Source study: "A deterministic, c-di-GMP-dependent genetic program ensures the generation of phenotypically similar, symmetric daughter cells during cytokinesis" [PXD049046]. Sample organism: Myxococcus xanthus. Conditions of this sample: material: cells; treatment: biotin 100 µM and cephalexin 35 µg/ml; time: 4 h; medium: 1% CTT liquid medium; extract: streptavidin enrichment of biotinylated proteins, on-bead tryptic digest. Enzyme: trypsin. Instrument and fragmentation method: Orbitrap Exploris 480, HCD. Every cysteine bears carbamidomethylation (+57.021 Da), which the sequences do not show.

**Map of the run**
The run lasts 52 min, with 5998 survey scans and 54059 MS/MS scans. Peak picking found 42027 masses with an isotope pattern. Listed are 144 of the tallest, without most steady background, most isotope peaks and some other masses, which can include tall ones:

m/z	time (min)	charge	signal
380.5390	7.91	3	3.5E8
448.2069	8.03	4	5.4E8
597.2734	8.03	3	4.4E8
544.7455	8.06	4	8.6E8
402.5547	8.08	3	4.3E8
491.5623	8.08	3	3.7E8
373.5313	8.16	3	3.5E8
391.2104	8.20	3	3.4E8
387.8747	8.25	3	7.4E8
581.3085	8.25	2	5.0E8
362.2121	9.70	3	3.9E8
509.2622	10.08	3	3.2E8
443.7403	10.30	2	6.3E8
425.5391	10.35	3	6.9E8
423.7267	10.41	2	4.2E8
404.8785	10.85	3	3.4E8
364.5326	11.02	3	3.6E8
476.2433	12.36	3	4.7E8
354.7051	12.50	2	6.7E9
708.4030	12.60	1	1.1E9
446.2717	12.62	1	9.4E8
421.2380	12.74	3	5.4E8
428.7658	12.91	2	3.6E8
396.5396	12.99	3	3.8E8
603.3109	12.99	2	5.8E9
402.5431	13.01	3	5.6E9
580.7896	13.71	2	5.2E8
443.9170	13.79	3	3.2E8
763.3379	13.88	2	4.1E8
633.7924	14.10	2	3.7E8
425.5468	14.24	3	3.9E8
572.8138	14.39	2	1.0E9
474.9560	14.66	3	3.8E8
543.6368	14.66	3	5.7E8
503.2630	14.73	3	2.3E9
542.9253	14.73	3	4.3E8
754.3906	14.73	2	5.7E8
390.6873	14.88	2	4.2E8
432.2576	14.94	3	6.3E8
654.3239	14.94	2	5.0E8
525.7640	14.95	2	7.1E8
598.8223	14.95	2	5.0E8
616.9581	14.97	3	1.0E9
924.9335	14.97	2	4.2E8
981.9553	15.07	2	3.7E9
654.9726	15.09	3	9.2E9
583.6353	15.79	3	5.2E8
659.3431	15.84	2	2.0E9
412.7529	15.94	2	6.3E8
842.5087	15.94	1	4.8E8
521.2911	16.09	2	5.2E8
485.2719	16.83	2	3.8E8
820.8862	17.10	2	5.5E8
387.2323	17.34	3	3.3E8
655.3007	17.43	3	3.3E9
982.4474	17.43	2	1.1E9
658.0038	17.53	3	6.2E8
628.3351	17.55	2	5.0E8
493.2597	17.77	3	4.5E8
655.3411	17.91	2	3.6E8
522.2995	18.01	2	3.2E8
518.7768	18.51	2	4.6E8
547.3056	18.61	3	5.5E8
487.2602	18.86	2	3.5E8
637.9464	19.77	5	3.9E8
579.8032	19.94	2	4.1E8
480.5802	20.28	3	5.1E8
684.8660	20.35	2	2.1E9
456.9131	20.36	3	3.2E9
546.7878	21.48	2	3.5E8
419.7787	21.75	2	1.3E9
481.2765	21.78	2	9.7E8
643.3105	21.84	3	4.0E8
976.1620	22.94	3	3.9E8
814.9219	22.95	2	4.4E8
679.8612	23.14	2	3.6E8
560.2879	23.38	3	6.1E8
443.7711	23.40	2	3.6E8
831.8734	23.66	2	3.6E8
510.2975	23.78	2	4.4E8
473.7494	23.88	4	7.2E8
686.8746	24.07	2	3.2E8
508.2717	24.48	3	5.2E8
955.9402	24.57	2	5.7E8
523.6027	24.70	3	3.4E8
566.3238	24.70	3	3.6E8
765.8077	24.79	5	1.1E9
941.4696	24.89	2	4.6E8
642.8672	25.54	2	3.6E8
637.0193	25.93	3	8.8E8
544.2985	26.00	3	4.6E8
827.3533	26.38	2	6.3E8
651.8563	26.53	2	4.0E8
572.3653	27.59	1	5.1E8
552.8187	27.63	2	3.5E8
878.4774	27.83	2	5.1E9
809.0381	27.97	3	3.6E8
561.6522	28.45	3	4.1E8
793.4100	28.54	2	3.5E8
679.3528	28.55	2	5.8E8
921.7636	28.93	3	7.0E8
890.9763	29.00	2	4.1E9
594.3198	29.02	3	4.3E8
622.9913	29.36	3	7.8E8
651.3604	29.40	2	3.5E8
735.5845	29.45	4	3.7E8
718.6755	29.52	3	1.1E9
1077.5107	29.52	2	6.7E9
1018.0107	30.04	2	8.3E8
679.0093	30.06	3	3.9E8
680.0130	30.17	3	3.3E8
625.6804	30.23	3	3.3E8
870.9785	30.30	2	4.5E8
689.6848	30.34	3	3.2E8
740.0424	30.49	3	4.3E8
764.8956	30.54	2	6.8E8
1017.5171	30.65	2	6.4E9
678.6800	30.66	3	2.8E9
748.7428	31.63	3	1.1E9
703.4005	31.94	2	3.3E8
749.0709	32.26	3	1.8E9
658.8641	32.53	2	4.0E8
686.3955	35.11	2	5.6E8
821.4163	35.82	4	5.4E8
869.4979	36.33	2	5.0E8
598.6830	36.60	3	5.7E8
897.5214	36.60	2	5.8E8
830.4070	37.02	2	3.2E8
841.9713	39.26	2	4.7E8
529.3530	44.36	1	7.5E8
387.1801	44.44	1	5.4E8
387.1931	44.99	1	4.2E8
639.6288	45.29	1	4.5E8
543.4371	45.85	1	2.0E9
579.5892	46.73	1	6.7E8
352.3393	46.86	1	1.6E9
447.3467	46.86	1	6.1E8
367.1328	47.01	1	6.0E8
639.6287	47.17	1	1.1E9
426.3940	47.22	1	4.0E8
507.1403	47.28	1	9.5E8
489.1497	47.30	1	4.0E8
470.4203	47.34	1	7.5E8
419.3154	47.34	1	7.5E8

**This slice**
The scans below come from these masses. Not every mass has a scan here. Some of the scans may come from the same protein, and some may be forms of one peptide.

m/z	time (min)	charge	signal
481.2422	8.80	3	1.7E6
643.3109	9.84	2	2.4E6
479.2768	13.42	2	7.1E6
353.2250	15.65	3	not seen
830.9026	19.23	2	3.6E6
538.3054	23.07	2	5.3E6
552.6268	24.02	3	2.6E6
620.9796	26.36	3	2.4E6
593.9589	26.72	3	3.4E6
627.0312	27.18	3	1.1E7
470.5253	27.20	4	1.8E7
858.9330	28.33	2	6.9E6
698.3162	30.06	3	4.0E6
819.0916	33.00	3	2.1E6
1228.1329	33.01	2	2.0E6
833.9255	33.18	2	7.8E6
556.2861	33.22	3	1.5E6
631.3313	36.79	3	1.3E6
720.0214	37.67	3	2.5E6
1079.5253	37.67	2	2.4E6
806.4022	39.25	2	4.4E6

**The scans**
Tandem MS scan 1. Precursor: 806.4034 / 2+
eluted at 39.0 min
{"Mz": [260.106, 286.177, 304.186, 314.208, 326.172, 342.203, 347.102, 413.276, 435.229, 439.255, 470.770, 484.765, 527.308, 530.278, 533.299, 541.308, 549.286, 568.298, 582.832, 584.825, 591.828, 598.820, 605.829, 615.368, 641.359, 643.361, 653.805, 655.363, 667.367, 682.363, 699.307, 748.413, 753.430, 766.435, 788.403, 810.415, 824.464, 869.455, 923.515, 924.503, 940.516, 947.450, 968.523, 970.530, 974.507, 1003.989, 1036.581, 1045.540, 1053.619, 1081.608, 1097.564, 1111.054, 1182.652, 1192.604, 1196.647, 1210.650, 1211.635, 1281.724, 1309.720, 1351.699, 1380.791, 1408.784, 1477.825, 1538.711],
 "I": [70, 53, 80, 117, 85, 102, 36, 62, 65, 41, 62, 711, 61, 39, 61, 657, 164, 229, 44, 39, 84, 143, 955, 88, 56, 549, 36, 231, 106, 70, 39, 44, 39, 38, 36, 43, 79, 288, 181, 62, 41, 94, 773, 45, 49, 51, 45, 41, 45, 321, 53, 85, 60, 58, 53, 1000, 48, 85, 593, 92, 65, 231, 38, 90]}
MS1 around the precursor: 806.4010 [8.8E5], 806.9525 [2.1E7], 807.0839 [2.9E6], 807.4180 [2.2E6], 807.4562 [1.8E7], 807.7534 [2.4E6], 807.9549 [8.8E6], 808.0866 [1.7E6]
Fragment annotation: -
Suggested sequence: unassigned
Part of the spectrum fits: LREMIPEVLEVVSV/2 at m/z 806.95, with y3 (304.186) | b4 (530.278) | b5 (643.361) | b7 (869.455) | b8 (968.523) | b9 (1081.608) | b10 (1210.650) | b11 (1309.720) | b12 (1408.784)

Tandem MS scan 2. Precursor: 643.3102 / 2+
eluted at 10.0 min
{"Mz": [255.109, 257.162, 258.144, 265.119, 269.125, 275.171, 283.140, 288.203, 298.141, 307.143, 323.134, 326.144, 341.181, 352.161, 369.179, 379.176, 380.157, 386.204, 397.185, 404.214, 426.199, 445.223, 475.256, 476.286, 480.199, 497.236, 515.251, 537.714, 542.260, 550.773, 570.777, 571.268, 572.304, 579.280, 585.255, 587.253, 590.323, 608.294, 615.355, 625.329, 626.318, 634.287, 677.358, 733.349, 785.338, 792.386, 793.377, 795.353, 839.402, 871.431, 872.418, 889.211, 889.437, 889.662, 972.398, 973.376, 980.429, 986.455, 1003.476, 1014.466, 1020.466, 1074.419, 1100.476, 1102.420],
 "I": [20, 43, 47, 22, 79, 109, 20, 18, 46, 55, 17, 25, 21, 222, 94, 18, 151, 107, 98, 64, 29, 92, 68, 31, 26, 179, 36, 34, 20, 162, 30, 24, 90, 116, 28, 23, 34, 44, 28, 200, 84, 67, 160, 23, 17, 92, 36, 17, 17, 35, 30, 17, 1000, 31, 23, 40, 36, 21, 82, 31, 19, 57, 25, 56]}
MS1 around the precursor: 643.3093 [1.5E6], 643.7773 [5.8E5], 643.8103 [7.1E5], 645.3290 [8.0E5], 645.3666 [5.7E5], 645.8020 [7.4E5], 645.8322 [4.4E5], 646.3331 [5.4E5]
Fragment annotation: int GPN (269.125) | b4 (283.140) | y2 (288.203) | int GGPN (326.144) | b5-H2O (379.176) | b5-NH3 (380.157) | b5 (397.185) | y8^2 (445.223) | y4 (476.286) | y10-NH3^2 (542.260) | y10^2 (550.773) | y11^2 (579.280) | y5 (590.323) | y6 (677.358) | y7 (792.386) | y8-H2O (871.431) | y8-NH3 (872.418) | y8 (889.437) | y9-NH3 (986.455) | y9 (1003.476)
Suggested sequence: AGGPNPDSNSTLR
Conf.: 99%
Other contenders: -

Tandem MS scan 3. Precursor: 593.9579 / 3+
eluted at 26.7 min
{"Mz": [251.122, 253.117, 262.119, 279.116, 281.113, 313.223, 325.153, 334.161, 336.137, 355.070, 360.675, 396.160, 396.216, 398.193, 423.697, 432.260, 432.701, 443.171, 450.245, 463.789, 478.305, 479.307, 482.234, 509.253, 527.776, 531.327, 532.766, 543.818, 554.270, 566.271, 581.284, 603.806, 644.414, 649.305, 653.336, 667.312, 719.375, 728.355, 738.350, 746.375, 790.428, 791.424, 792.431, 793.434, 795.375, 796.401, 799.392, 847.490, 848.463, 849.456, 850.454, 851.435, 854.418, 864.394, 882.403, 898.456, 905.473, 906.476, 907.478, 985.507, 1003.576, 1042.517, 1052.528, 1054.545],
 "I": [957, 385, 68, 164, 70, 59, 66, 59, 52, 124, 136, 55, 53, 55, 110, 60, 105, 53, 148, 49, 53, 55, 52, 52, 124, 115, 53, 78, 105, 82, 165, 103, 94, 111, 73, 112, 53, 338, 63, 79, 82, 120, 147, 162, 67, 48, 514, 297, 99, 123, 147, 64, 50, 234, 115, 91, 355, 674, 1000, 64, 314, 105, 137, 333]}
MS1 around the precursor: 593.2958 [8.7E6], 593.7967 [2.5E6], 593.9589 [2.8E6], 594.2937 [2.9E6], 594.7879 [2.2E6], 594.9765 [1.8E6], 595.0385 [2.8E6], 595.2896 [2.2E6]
Fragment annotation: b7-H2O^2 (325.153) | b7^2 (334.161) | b8-H2O^2 (360.675) | b4 (396.160) | b9^2 (398.193) | b10-H2O^2 (432.701) | y3 (450.245) | b11-H2O^2 (482.234) | b5 (509.253) | b6 (566.271) | y4 (581.284) | b7-H2O (649.305) | b7 (667.312) | y5 (728.355) | b8 (738.350) | b9 (795.375) | y6 (799.392) | b10-H2O (864.394) | b10 (882.403) | y7 (898.456) | y8 (985.507) | y9 (1042.517) | b12 (1052.528)
Suggested sequence: HSGNLGTAGSVAFMFQR
Conf.: 99%
Other contenders: -

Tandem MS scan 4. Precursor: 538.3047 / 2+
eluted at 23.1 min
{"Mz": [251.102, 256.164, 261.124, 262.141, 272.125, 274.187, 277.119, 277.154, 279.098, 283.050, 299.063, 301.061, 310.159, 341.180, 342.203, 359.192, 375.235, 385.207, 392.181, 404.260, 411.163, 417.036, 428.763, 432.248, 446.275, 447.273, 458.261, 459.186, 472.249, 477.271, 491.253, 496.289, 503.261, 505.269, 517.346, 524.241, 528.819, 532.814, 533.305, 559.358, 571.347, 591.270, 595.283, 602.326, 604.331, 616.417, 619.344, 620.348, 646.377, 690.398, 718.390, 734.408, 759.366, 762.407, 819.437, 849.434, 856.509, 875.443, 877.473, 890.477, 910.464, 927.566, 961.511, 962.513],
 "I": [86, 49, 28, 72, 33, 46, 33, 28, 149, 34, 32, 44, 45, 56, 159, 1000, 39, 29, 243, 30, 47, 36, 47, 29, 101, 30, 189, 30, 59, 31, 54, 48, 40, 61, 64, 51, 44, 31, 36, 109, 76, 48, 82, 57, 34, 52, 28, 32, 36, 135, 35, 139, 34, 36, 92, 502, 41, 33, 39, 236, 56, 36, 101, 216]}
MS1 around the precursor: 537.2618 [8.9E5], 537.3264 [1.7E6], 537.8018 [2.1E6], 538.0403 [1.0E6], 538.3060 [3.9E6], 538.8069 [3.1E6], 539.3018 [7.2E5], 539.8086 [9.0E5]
Fragment annotation: int DY-CO (251.102) | y2 (262.141) | int YI (277.154) | int DY (279.098) | y3-H2O (341.180) | b3 (342.203) | y3 (359.192) | int LDY (392.181) | y4 (458.261) | a4 (477.271) | int DYIV (491.253) | b4 (505.269) | y5 (571.347) | y6 (734.408) | y7 (849.434) | y8 (962.513)
Suggested sequence: LLDYIVPDK
Conf.: 99%
Other contenders: -
Likely interfering peptide: LAAEMLAISR/2 at m/z 537.80, with b3 (256.164) | y3 (375.235) | b4 (385.207) | y4 (446.275) | y5 (559.358) | y6 (690.398) | y7 (819.437) | y8 (890.477) | y9 (961.511)

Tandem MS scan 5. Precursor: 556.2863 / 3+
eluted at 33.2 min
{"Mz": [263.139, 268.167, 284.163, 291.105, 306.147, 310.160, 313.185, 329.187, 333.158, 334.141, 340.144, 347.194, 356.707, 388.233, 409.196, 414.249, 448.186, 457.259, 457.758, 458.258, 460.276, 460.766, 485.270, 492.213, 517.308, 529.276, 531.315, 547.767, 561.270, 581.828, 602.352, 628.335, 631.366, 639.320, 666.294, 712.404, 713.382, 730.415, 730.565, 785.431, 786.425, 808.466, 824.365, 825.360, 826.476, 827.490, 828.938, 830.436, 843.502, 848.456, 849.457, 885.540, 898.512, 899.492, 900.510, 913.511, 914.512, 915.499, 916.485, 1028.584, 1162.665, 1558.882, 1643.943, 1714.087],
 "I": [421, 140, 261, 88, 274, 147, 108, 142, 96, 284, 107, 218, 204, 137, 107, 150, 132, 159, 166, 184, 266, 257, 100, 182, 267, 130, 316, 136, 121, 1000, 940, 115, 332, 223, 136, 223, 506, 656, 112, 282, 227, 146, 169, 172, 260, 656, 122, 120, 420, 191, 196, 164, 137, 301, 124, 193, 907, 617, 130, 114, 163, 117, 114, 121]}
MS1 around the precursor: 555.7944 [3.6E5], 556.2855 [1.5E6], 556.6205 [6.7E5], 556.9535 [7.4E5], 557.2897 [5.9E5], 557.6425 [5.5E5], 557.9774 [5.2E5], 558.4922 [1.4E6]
Fragment annotation: b3 (306.147) | y3-H2O (329.187) | int FGQ (333.158) | int FAD (334.141) | y3 (347.194) | y7-H2O^2 (356.707) | int DFGQ (448.186) | y4 (460.276) | b5 (492.213) | y5 (531.315) | y6 (602.352) | y7-H2O (712.404) | y7-NH3 (713.382) | y7 (730.415) | b8 (824.365) | y8-NH3 (826.476) | y8 (843.502) | y10 (1028.584)
Suggested sequence: SAFADFGQLQAAIEAK
Conf.: 99%
Other contenders: -

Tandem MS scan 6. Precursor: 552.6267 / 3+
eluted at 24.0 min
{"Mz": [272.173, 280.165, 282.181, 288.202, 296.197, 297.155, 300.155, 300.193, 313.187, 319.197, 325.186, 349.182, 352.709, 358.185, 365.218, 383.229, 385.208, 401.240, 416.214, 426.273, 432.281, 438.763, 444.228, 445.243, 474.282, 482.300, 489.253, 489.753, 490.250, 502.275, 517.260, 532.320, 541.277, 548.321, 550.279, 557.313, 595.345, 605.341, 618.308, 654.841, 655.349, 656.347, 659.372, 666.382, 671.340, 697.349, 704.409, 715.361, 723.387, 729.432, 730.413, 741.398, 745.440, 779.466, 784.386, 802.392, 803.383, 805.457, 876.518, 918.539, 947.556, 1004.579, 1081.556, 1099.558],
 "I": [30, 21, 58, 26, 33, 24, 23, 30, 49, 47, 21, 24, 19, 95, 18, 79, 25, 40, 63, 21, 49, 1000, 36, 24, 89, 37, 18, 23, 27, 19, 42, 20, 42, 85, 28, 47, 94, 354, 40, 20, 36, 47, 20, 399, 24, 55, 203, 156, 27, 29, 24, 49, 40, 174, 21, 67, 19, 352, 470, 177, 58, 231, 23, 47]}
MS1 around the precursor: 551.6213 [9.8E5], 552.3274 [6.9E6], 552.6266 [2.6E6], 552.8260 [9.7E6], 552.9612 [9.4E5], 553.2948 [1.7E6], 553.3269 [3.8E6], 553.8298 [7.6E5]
Fragment annotation: -
Suggested sequence: unknown
Part of the spectrum fits: VGAPIAYLTAK/2 at m/z 552.33, with y3 (319.197) | b4 (325.186) | y4 (432.281) | y5 (595.345) | y6 (666.382) | y7 (779.466) | y8 (876.518) | y9 (947.556) | y10 (1004.579)

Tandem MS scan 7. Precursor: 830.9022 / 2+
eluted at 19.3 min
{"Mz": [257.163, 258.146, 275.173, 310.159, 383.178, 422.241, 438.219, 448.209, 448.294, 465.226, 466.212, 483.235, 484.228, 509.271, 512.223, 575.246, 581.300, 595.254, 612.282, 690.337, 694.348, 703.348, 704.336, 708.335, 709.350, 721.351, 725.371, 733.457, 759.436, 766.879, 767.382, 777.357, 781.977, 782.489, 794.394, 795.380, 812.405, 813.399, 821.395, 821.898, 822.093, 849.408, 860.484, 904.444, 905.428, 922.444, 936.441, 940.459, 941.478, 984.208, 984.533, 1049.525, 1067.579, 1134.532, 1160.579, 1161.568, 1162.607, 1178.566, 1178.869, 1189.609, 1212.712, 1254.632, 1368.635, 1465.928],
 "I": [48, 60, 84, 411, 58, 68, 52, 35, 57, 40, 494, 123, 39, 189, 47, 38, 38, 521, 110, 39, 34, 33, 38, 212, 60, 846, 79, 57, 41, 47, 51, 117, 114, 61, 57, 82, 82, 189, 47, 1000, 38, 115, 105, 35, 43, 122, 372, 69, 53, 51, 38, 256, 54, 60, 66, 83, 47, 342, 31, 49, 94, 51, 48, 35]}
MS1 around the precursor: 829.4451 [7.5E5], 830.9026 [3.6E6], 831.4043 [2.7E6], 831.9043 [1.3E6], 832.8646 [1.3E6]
Fragment annotation: y2-H2O (257.163) | y2-NH3 (258.146) | y2 (275.173) | y3 (422.241) | b2-H2O (465.226) | b2-NH3 (466.212) | b2 (483.235) | y4 (509.271) | int PDSFQ (575.246) | b3-NH3 (595.254) | b3 (612.282) | y6-H2O (703.348) | y6-NH3 (704.336) | b4-NH3 (708.335) | y6 (721.351) | b4 (725.371) | y11^2 (766.879) | y11^2+i (767.382) | b5-H2O (794.394) | b5-NH3 (795.380) | b5 (812.405) | precursor-H2O^2 (821.898) | y7 (849.408) | b6-H2O (922.444) | y8 (936.441) | b6 (940.459) | y9 (1049.525) | b8-H2O (1134.532) | y10-H2O (1160.579) | y10 (1178.566) | b10-H2O (1368.635)
Suggested sequence: QK(bio)ELSQPDSFQK
Conf.: 90%
Other contenders: -

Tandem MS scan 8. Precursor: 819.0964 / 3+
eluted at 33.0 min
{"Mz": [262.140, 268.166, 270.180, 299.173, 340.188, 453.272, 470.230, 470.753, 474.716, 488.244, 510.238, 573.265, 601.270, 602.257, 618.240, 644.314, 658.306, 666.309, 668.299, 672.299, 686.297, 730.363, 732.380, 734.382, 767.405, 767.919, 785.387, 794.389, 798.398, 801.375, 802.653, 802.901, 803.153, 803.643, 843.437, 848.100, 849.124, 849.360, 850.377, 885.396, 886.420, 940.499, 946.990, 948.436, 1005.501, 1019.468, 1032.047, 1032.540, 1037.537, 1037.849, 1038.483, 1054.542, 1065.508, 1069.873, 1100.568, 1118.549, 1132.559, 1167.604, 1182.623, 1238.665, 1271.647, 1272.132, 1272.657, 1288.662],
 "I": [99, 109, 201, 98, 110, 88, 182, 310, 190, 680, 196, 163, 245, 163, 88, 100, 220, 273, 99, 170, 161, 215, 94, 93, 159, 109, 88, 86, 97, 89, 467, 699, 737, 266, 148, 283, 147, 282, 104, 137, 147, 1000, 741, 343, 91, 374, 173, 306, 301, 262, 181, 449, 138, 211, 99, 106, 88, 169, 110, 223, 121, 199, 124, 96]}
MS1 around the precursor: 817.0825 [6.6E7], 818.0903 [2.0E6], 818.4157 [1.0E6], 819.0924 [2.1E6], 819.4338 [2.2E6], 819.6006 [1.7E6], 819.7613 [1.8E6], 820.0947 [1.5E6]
Fragment annotation: y2 (262.140) | b3 (270.180) | int ALN (299.173) | int PIE (340.188) | int PIEL (453.272) | y4-H2O (470.230) | y8^2 (470.753) | y4 (488.244) | y6 (730.363) | y7 (843.437) | y8 (940.499) | y9 (1054.542) | b11 (1118.549) | y10 (1167.604) | y11 (1238.665) | b13 (1288.662)
Suggested sequence: GLVPVSADSEYVALNPIELPEDK
Conf.: 90%
Other contenders: -

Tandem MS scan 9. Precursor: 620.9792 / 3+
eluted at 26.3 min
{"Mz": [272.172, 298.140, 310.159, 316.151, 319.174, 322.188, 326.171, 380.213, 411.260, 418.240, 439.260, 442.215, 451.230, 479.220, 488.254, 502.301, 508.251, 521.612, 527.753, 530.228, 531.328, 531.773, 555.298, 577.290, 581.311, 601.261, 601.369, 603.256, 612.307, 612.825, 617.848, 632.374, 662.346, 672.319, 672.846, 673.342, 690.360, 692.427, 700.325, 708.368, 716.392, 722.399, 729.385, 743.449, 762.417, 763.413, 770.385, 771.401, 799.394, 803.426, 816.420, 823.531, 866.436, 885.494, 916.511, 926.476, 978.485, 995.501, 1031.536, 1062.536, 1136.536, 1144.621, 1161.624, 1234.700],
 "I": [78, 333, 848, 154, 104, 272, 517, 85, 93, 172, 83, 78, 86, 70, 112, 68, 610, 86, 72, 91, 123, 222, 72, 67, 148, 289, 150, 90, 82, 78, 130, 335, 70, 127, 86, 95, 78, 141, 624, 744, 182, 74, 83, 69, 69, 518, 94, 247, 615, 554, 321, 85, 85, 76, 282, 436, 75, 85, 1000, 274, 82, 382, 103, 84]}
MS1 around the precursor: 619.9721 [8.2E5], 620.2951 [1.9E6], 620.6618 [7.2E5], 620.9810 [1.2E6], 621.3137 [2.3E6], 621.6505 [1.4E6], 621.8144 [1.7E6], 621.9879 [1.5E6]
Fragment annotation: y2 (322.188) | y3 (451.230) | y4 (508.251) | b4 (530.228) | y7^2 (531.773) | int K(bio)SL (555.298) | b8^2 (577.290) | y8^2 (581.311) | b5 (601.261) | y6-H2O (690.360) | b6 (700.325) | y6 (708.368) | b12^2 (770.385) | a7 (771.401) | b7 (799.394) | y13^2 (866.436) | y7 (1062.536) | b8-NH3 (1136.536) | y8 (1161.624)
Suggested sequence: ERDEAVVK(bio)SLGEFR
Conf.: 90%
Other contenders: -

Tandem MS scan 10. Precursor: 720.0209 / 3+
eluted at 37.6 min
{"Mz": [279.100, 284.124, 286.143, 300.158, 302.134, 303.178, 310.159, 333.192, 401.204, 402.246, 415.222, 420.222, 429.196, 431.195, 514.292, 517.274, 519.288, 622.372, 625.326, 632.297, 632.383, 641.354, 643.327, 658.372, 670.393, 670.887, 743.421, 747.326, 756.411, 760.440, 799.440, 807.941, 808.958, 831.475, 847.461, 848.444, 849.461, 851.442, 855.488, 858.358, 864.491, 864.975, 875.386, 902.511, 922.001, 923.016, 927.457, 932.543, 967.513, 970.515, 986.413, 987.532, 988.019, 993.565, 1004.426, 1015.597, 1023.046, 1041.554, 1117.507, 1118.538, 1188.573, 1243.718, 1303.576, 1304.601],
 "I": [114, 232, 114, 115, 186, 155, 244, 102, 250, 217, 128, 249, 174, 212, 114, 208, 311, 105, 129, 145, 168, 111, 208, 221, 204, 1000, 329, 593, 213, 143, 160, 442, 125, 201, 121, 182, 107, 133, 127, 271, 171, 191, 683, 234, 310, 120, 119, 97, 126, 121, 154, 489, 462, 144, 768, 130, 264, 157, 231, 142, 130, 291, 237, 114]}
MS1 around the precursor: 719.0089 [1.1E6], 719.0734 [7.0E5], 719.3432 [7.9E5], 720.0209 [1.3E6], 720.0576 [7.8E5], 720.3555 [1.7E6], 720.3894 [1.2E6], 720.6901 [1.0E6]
Fragment annotation: b3-H2O (284.124) | int DAL (300.158) | b3 (302.134) | y2 (303.178) | b4 (401.204) | y3 (402.246) | y7-H2O^2 (429.196) | b5 (514.292) | y4 (517.274) | b6-H2O (625.326) | y5 (632.297) | b6 (643.327) | y6 (747.326) | b7 (756.411) | b8 (855.488) | y7-NH3 (858.358) | y7 (875.386) | b9 (970.515) | y8-H2O (986.413) | y8 (1004.426) | b10 (1041.554) | y9 (1117.507) | y11 (1303.576)
Suggested sequence: ATEVLELVDALEQDDDVQR
Conf.: 99%
Other contenders: -
Likely interfering peptide: LAMDIEGLGDKLAAQLVSTGR/3 at m/z 720.06, with y4 (420.222) | b4 (431.195) | y5 (519.288) | y9 (902.511)

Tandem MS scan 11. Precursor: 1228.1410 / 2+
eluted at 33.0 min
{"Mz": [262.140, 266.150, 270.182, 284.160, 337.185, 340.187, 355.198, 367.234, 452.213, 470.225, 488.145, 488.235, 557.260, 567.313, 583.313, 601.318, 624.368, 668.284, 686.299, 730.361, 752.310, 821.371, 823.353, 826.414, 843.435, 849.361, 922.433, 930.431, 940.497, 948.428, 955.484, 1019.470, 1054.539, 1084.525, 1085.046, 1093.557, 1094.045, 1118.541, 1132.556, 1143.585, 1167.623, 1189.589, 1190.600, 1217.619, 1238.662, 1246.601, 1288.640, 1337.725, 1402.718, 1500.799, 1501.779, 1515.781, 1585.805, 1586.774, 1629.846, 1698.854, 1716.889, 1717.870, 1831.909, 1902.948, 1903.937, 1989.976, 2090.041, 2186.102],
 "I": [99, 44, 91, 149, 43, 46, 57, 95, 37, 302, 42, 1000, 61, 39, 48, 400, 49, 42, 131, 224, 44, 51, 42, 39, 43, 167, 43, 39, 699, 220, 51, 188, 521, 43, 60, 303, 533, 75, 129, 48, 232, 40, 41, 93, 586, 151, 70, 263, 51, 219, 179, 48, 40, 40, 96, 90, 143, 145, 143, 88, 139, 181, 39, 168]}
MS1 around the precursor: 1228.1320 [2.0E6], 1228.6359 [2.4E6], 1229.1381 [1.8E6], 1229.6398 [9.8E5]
Same neutral mass as scan 8, in a different charge state and at about the same time. Shared peaks include that scan's y2, y4, y6, y7, y8, y9, y10 and y11.
Fragment annotation: y2 (262.140) | int PVS-H2O (266.150) | b3 (270.182) | int PVS (284.160) | int PIE (340.187) | int PVSA (355.198) | b4 (367.234) | y4-H2O (470.225) | y4 (488.235) | int PVSADS (557.260) | y5-H2O (583.313) | y5 (601.318) | b7 (624.368) | y6 (730.361) | y7-NH3 (826.414) | y7 (843.435) | y8 (940.497) | b10 (955.484) | y9 (1054.539) | y20-H2O^2 (1084.525) | y20-NH3^2 (1085.046) | y20^2 (1093.557) | b11 (1118.541) | y10 (1167.623) | y22-H2O^2 (1190.600) | b12 (1217.619) | y11 (1238.662) | b13 (1288.640) | y12 (1337.725) | y13 (1500.799) | b15 (1515.781) | y14 (1629.846) | y15-H2O (1698.854) | y15 (1716.889) | y16 (1831.909) | y17 (1902.948) | y17+i (1903.937) | y18 (1989.976) | y20 (2186.102)
Suggested sequence: GLVPVSADSEYVALNPIELPEDK
Conf.: 90%
Other contenders: -

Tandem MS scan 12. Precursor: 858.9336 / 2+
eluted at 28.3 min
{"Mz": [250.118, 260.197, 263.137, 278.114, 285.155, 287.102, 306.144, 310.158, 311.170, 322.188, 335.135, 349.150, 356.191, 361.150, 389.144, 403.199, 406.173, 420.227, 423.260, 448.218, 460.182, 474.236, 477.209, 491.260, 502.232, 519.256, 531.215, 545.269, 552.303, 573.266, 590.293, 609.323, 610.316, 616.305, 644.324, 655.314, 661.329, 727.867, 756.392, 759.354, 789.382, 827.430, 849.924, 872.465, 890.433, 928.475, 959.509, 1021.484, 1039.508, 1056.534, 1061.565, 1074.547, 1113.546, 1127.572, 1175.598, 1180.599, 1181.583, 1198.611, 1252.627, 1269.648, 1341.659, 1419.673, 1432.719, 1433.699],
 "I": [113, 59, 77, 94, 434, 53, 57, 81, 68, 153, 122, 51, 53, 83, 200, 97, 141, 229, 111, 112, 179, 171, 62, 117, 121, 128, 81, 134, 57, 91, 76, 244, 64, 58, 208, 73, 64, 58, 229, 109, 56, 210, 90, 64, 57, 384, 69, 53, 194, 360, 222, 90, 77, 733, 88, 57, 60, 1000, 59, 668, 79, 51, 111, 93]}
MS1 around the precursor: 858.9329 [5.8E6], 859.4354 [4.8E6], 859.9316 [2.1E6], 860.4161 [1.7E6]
Fragment annotation: int NY-CO (250.118) | y2 (260.197) | int NY (278.114) | b3 (285.155) | int YAA (306.144) | int GNY (335.135) | int NYA (349.150) | int GNYA (406.173) | a4 (420.227) | y3 (423.260) | b4 (448.218) | a5 (491.260) | b5-NH3 (502.232) | b5 (519.256) | y4 (552.303) | b6-NH3 (573.266) | b6 (590.293) | y5 (609.323) | b7 (661.329) | y6 (756.392) | b8 (789.382) | y7 (827.430) | precursor-H2O^2 (849.924) | b9 (890.433) | y8 (928.475) | y9-NH3 (1039.508) | y9 (1056.534) | y10 (1127.572) | y11-H2O (1180.599) | y11-NH3 (1181.583) | y11 (1198.611) | y12-NH3 (1252.627) | y12 (1269.648) | y13 (1432.719)
Suggested sequence: LGNYAAAQTAFGEYLK
Conf.: 99%
Other contenders: -

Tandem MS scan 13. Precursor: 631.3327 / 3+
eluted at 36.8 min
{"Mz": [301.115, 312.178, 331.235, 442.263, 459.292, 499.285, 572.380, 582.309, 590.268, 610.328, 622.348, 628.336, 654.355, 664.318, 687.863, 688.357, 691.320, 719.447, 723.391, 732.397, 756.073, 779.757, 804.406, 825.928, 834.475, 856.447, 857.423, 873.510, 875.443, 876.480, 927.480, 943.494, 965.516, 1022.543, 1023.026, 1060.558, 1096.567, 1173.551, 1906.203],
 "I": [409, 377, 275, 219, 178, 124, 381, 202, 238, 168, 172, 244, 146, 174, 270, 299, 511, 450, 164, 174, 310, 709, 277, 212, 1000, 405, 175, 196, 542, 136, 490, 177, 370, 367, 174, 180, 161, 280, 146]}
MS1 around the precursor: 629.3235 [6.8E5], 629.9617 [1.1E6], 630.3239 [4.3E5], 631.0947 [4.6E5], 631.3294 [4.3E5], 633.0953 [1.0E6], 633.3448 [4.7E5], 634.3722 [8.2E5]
Fragment annotation: y3 (331.235) | y4-NH3 (442.263) | y4 (459.292) | b5 (499.285) | y5 (572.380) | b6-H2O (610.328) | b6 (628.336) | y12-H2O^2 (688.357) | y6 (719.447) | y7 (834.475) | b8 (856.447) | b9 (927.480) | y8 (965.516) | b11 (1173.551)
Suggested sequence: AKGLEELDAMDFLQLAK
Conf.: 99%
Other contenders: -

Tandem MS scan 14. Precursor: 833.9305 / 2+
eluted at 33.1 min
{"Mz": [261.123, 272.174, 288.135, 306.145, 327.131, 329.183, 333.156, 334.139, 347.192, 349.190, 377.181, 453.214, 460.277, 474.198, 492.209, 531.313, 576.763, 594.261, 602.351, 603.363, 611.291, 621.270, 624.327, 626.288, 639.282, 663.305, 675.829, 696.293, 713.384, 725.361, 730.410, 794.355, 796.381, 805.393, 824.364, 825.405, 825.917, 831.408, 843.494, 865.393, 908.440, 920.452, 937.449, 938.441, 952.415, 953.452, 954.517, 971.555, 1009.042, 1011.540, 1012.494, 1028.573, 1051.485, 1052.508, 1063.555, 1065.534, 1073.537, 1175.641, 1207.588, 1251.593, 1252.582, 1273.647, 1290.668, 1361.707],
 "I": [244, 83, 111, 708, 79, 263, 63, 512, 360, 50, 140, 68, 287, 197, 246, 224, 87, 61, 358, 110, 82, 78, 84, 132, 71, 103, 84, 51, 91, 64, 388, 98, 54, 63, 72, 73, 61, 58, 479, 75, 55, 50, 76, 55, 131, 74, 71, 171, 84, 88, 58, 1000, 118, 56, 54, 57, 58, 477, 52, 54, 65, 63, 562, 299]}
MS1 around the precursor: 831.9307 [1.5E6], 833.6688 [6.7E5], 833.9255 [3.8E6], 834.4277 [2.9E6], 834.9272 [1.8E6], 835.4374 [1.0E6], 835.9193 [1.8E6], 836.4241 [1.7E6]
The same neutral mass as scan 5, in a different charge state and at about the same time. Shared peaks include that scan's b8, y3, y4, y5, y6, y7, y8 and y10.
Fragment annotation: b3-H2O (288.135) | b3 (306.145) | y3-H2O (329.183) | int FGQ (333.156) | int FAD (334.139) | y3 (347.192) | a4 (349.190) | b4 (377.181) | y4 (460.277) | b5-H2O (474.198) | b5 (492.209) | y5 (531.313) | y6 (602.351) | b6-H2O (621.270) | b6 (639.282) | b7 (696.293) | y7-NH3 (713.384) | y7 (730.410) | b8 (824.364) | precursor-NH3^2 (825.405) | y8 (843.494) | b9 (937.449) | y9-NH3 (954.517) | y9 (971.555) | y10-NH3 (1011.540) | y10 (1028.573) | y11 (1175.641) | y12-NH3 (1273.647) | y12 (1290.668) | y13 (1361.707)
Suggested sequence: SAFADFGQLQAAIEAK
Conf.: 90%
Other contenders: -

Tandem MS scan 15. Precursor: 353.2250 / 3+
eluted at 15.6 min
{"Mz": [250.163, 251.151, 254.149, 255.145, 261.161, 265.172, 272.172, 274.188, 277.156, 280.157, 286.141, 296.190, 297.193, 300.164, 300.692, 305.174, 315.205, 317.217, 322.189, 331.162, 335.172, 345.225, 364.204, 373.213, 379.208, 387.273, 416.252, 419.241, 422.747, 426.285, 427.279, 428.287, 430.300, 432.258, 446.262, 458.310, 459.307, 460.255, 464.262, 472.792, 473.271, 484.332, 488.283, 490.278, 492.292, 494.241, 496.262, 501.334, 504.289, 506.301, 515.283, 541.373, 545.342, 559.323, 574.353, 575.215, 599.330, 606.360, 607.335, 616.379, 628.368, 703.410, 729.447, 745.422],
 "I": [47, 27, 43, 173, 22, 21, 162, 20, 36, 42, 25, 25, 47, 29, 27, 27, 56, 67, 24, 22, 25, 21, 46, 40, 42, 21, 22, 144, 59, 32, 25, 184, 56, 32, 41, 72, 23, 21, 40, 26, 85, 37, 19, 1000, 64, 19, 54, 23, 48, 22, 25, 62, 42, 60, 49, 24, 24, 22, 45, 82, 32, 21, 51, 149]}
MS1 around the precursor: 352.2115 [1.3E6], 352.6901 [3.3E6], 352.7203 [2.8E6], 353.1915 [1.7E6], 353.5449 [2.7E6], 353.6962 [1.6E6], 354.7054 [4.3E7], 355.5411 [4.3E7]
Fragment annotation: y3 (317.217) | y4 (430.300) | y9^2 (472.792) | y5 (501.334) | b6 (628.368) | y7 (729.447)
Suggested sequence: ISKDIAIAVK
Conf.: 90%
Other contenders: -
Likely interfering peptide: LTVEALKER/3 at m/z 353.54, with y3 (432.258) | y4 (545.342) | y5 (616.379) | y6 (745.422)

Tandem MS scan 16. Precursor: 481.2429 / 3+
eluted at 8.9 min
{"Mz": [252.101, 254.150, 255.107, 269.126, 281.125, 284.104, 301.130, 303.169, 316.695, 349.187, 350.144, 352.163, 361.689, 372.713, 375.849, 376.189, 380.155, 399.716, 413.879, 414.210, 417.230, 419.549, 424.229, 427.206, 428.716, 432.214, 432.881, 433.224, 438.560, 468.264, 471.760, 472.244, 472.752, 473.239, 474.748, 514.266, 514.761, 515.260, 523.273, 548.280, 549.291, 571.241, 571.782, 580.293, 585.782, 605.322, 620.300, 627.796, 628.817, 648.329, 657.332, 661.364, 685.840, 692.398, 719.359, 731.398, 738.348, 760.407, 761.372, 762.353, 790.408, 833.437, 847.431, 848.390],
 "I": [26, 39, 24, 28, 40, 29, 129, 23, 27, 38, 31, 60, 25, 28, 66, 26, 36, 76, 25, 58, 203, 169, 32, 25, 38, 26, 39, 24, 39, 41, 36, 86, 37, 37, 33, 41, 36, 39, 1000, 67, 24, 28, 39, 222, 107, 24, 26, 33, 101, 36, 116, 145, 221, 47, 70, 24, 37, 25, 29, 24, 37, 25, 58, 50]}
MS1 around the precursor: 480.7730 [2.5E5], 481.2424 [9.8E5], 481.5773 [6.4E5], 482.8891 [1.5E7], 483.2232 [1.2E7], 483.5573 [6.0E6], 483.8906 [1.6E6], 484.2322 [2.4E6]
Against scan 2, the neutral mass is about 156.10 Da heavier. Moved by the same mass, divided by the ion's charge: scan 2's y8^2 to 523.273 (y9^2 here), y10^2 to 628.817 (y11^2 here), y11^2 to 657.332 (y12^2 here).
Fragment annotation: int GPN (269.126) | y5^2 (316.695) | b5-NH3 (380.155) | y7^2 (417.230) | y11^3 (419.549) | y8^2 (474.748) | y9-H2O^2 (514.266) | y9-NH3^2 (514.761) | y9-NH3^2+i (515.260) | y9^2 (523.273) | y10-NH3^2 (571.782) | y10^2 (580.293) | y11-NH3^2 (620.300) | y11^2 (628.817) | y12-H2O^2 (648.329) | y12^2 (657.332) | y13^2 (685.840)
Suggested sequence: AGGPNPDSNSTLRR
Conf.: 99%
Other contenders: -

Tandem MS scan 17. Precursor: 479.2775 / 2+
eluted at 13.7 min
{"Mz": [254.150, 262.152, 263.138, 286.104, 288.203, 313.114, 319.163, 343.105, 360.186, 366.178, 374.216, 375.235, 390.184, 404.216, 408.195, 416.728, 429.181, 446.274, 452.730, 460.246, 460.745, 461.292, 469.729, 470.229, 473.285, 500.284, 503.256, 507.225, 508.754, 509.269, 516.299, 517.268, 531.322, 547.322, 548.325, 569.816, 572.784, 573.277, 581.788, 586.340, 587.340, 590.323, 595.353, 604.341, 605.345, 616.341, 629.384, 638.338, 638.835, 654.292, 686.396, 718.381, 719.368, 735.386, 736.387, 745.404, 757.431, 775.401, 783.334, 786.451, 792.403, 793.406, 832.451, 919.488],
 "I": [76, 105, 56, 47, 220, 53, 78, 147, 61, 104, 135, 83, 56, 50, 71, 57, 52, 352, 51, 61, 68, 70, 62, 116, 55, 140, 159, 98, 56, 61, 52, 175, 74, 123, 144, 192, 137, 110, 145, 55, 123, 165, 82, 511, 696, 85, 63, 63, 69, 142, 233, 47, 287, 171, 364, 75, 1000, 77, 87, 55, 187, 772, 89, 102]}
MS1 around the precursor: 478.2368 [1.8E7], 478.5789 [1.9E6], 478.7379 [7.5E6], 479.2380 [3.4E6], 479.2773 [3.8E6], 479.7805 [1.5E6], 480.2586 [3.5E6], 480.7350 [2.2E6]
Fragment annotation: b3-H2O (254.150) | y2 (288.203) | y4 (473.285) | y6 (629.384) | y7 (686.396) | y8 (757.431)
Suggested sequence: TVAGGVNALR
Conf.: 99%
Other contenders: -
Likely interfering peptide: YGMGTAISR/2 at m/z 478.24, with y2 (262.152) | y3 (375.235) | y4 (446.274) | y5 (547.322) | y6 (604.341) | y7 (735.386) | y8 (792.403)

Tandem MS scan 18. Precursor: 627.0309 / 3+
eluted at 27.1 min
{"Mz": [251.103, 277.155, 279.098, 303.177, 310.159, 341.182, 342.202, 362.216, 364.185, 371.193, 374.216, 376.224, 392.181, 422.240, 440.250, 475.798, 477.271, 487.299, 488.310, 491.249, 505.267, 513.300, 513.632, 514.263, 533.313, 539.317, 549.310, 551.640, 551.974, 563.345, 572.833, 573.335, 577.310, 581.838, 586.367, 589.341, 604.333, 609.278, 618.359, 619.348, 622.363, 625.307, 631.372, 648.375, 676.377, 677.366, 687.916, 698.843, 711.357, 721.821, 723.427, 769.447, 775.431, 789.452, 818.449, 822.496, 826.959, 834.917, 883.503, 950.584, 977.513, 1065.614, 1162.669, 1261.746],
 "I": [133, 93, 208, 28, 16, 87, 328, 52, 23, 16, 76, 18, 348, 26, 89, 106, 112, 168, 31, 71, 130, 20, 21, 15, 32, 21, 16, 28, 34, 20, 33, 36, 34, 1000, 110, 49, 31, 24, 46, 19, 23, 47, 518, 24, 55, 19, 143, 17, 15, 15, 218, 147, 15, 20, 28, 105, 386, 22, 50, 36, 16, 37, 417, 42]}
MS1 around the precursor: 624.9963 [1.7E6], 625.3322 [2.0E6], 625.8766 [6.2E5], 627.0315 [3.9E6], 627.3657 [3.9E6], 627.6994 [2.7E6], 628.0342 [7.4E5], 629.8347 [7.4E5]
Against scan 4, the neutral mass is about 803.48 Da heavier. Shared peaks include that scan's b3 and b4. Moved by the same mass: scan 4's y2 to 1065.614 (y10 here), y3 to 1162.669 (y11 here), y4 to 1261.746 (y12 here).
Fragment annotation: int DY-CO (251.103) | int YI (277.155) | int DY (279.098) | y3 (303.177) | int PDK (341.182) | b3 (342.202) | y7^2 (362.216) | y4 (374.216) | int YIV (376.224) | int LDY (392.181) | int VPDK (440.250) | y9^2 (475.798) | a4 (477.271) | y5 (487.299) | int DYIV (491.249) | b4 (505.267) | y14^3 (513.300) | y14^3+i (513.632) | y10^2 (533.313) | y15^3 (551.640) | y15^3+i (551.974) | y11-H2O^2 (572.833) | y11-H2O^2+i (573.335) | int PDKVH (577.310) | y11^2 (581.838) | y6 (586.367) | y16^3 (589.341) | y12-H2O^2 (622.363) | y12^2 (631.372) | int PDKVHV (676.377) | y13^2 (687.916) | y7 (723.427) | y14^2 (769.447) | y15-NH3^2 (818.449) | y8 (822.496) | y15^2 (826.959) | y16^2 (883.503) | y9 (950.584) | y10 (1065.614) | y11 (1162.669) | y12 (1261.746)
Suggested sequence: LLDYIVPDKVHVIAAGR
Conf.: 99%
Other contenders: -

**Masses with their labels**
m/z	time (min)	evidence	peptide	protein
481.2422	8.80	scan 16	AGGPNPDSNSTLRR	MXAN_7062
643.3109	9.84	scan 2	AGGPNPDSNSTLR	MXAN_7062
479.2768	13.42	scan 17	TVAGGVNALR	sufC
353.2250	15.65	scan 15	ISKDIAIAVK	MXAN_7062
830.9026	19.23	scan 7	QK(bio)ELSQPDSFQK	Uncharacterized protein (Q1D5X4)
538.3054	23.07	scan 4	LLDYIVPDK	sufC
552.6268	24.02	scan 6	not assigned	-
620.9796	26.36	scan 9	ERDEAVVK(bio)SLGEFR	Uncharacterized protein (Q1D5X4)
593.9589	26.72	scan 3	HSGNLGTAGSVAFMFQR	MXAN_7062
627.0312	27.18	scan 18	LLDYIVPDKVHVIAAGR	sufC
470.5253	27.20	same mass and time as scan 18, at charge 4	LLDYIVPDKVHVIAAGR	sufC
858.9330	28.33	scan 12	LGNYAAAQTAFGEYLK	Uncharacterized protein (Q1D5X4)
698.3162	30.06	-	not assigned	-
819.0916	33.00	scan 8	GLVPVSADSEYVALNPIELPEDK	MXAN_7062
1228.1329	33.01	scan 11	GLVPVSADSEYVALNPIELPEDK	MXAN_7062
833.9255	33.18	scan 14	SAFADFGQLQAAIEAK	MXAN_7062
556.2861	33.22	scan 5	SAFADFGQLQAAIEAK	MXAN_7062
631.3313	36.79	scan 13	AKGLEELDAMDFLQLAK	sufC
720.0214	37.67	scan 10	ATEVLELVDALEQDDDVQR	MXAN_7062
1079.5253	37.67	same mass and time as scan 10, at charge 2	ATEVLELVDALEQDDDVQR	MXAN_7062
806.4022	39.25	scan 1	not assigned	-

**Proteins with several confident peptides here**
- Scans 2, 3, 5, 8, 10, 11, 14, 15 and 16: 7 peptides of Probable transcriptional regulatory protein MXAN_7062 (MXAN_7062, Q1CWP8). These scans cover residues 26-49, 117-133 and 177-234 of its 240 residues.
- Scans 4, 13, 17 and 18: 4 peptides of Fe-S cluster assembly ATPase SufC (sufC, A0A7Y4IIG3). These scans cover residues 111-127, 185-194 and 209-225 of its 260 residues.
- Scans 7, 9 and 12: 3 peptides of Uncharacterized protein (MXAN_3767, Q1D5X4). These scans cover residues 12-23, 102-115 and 138-153 of its 267 residues.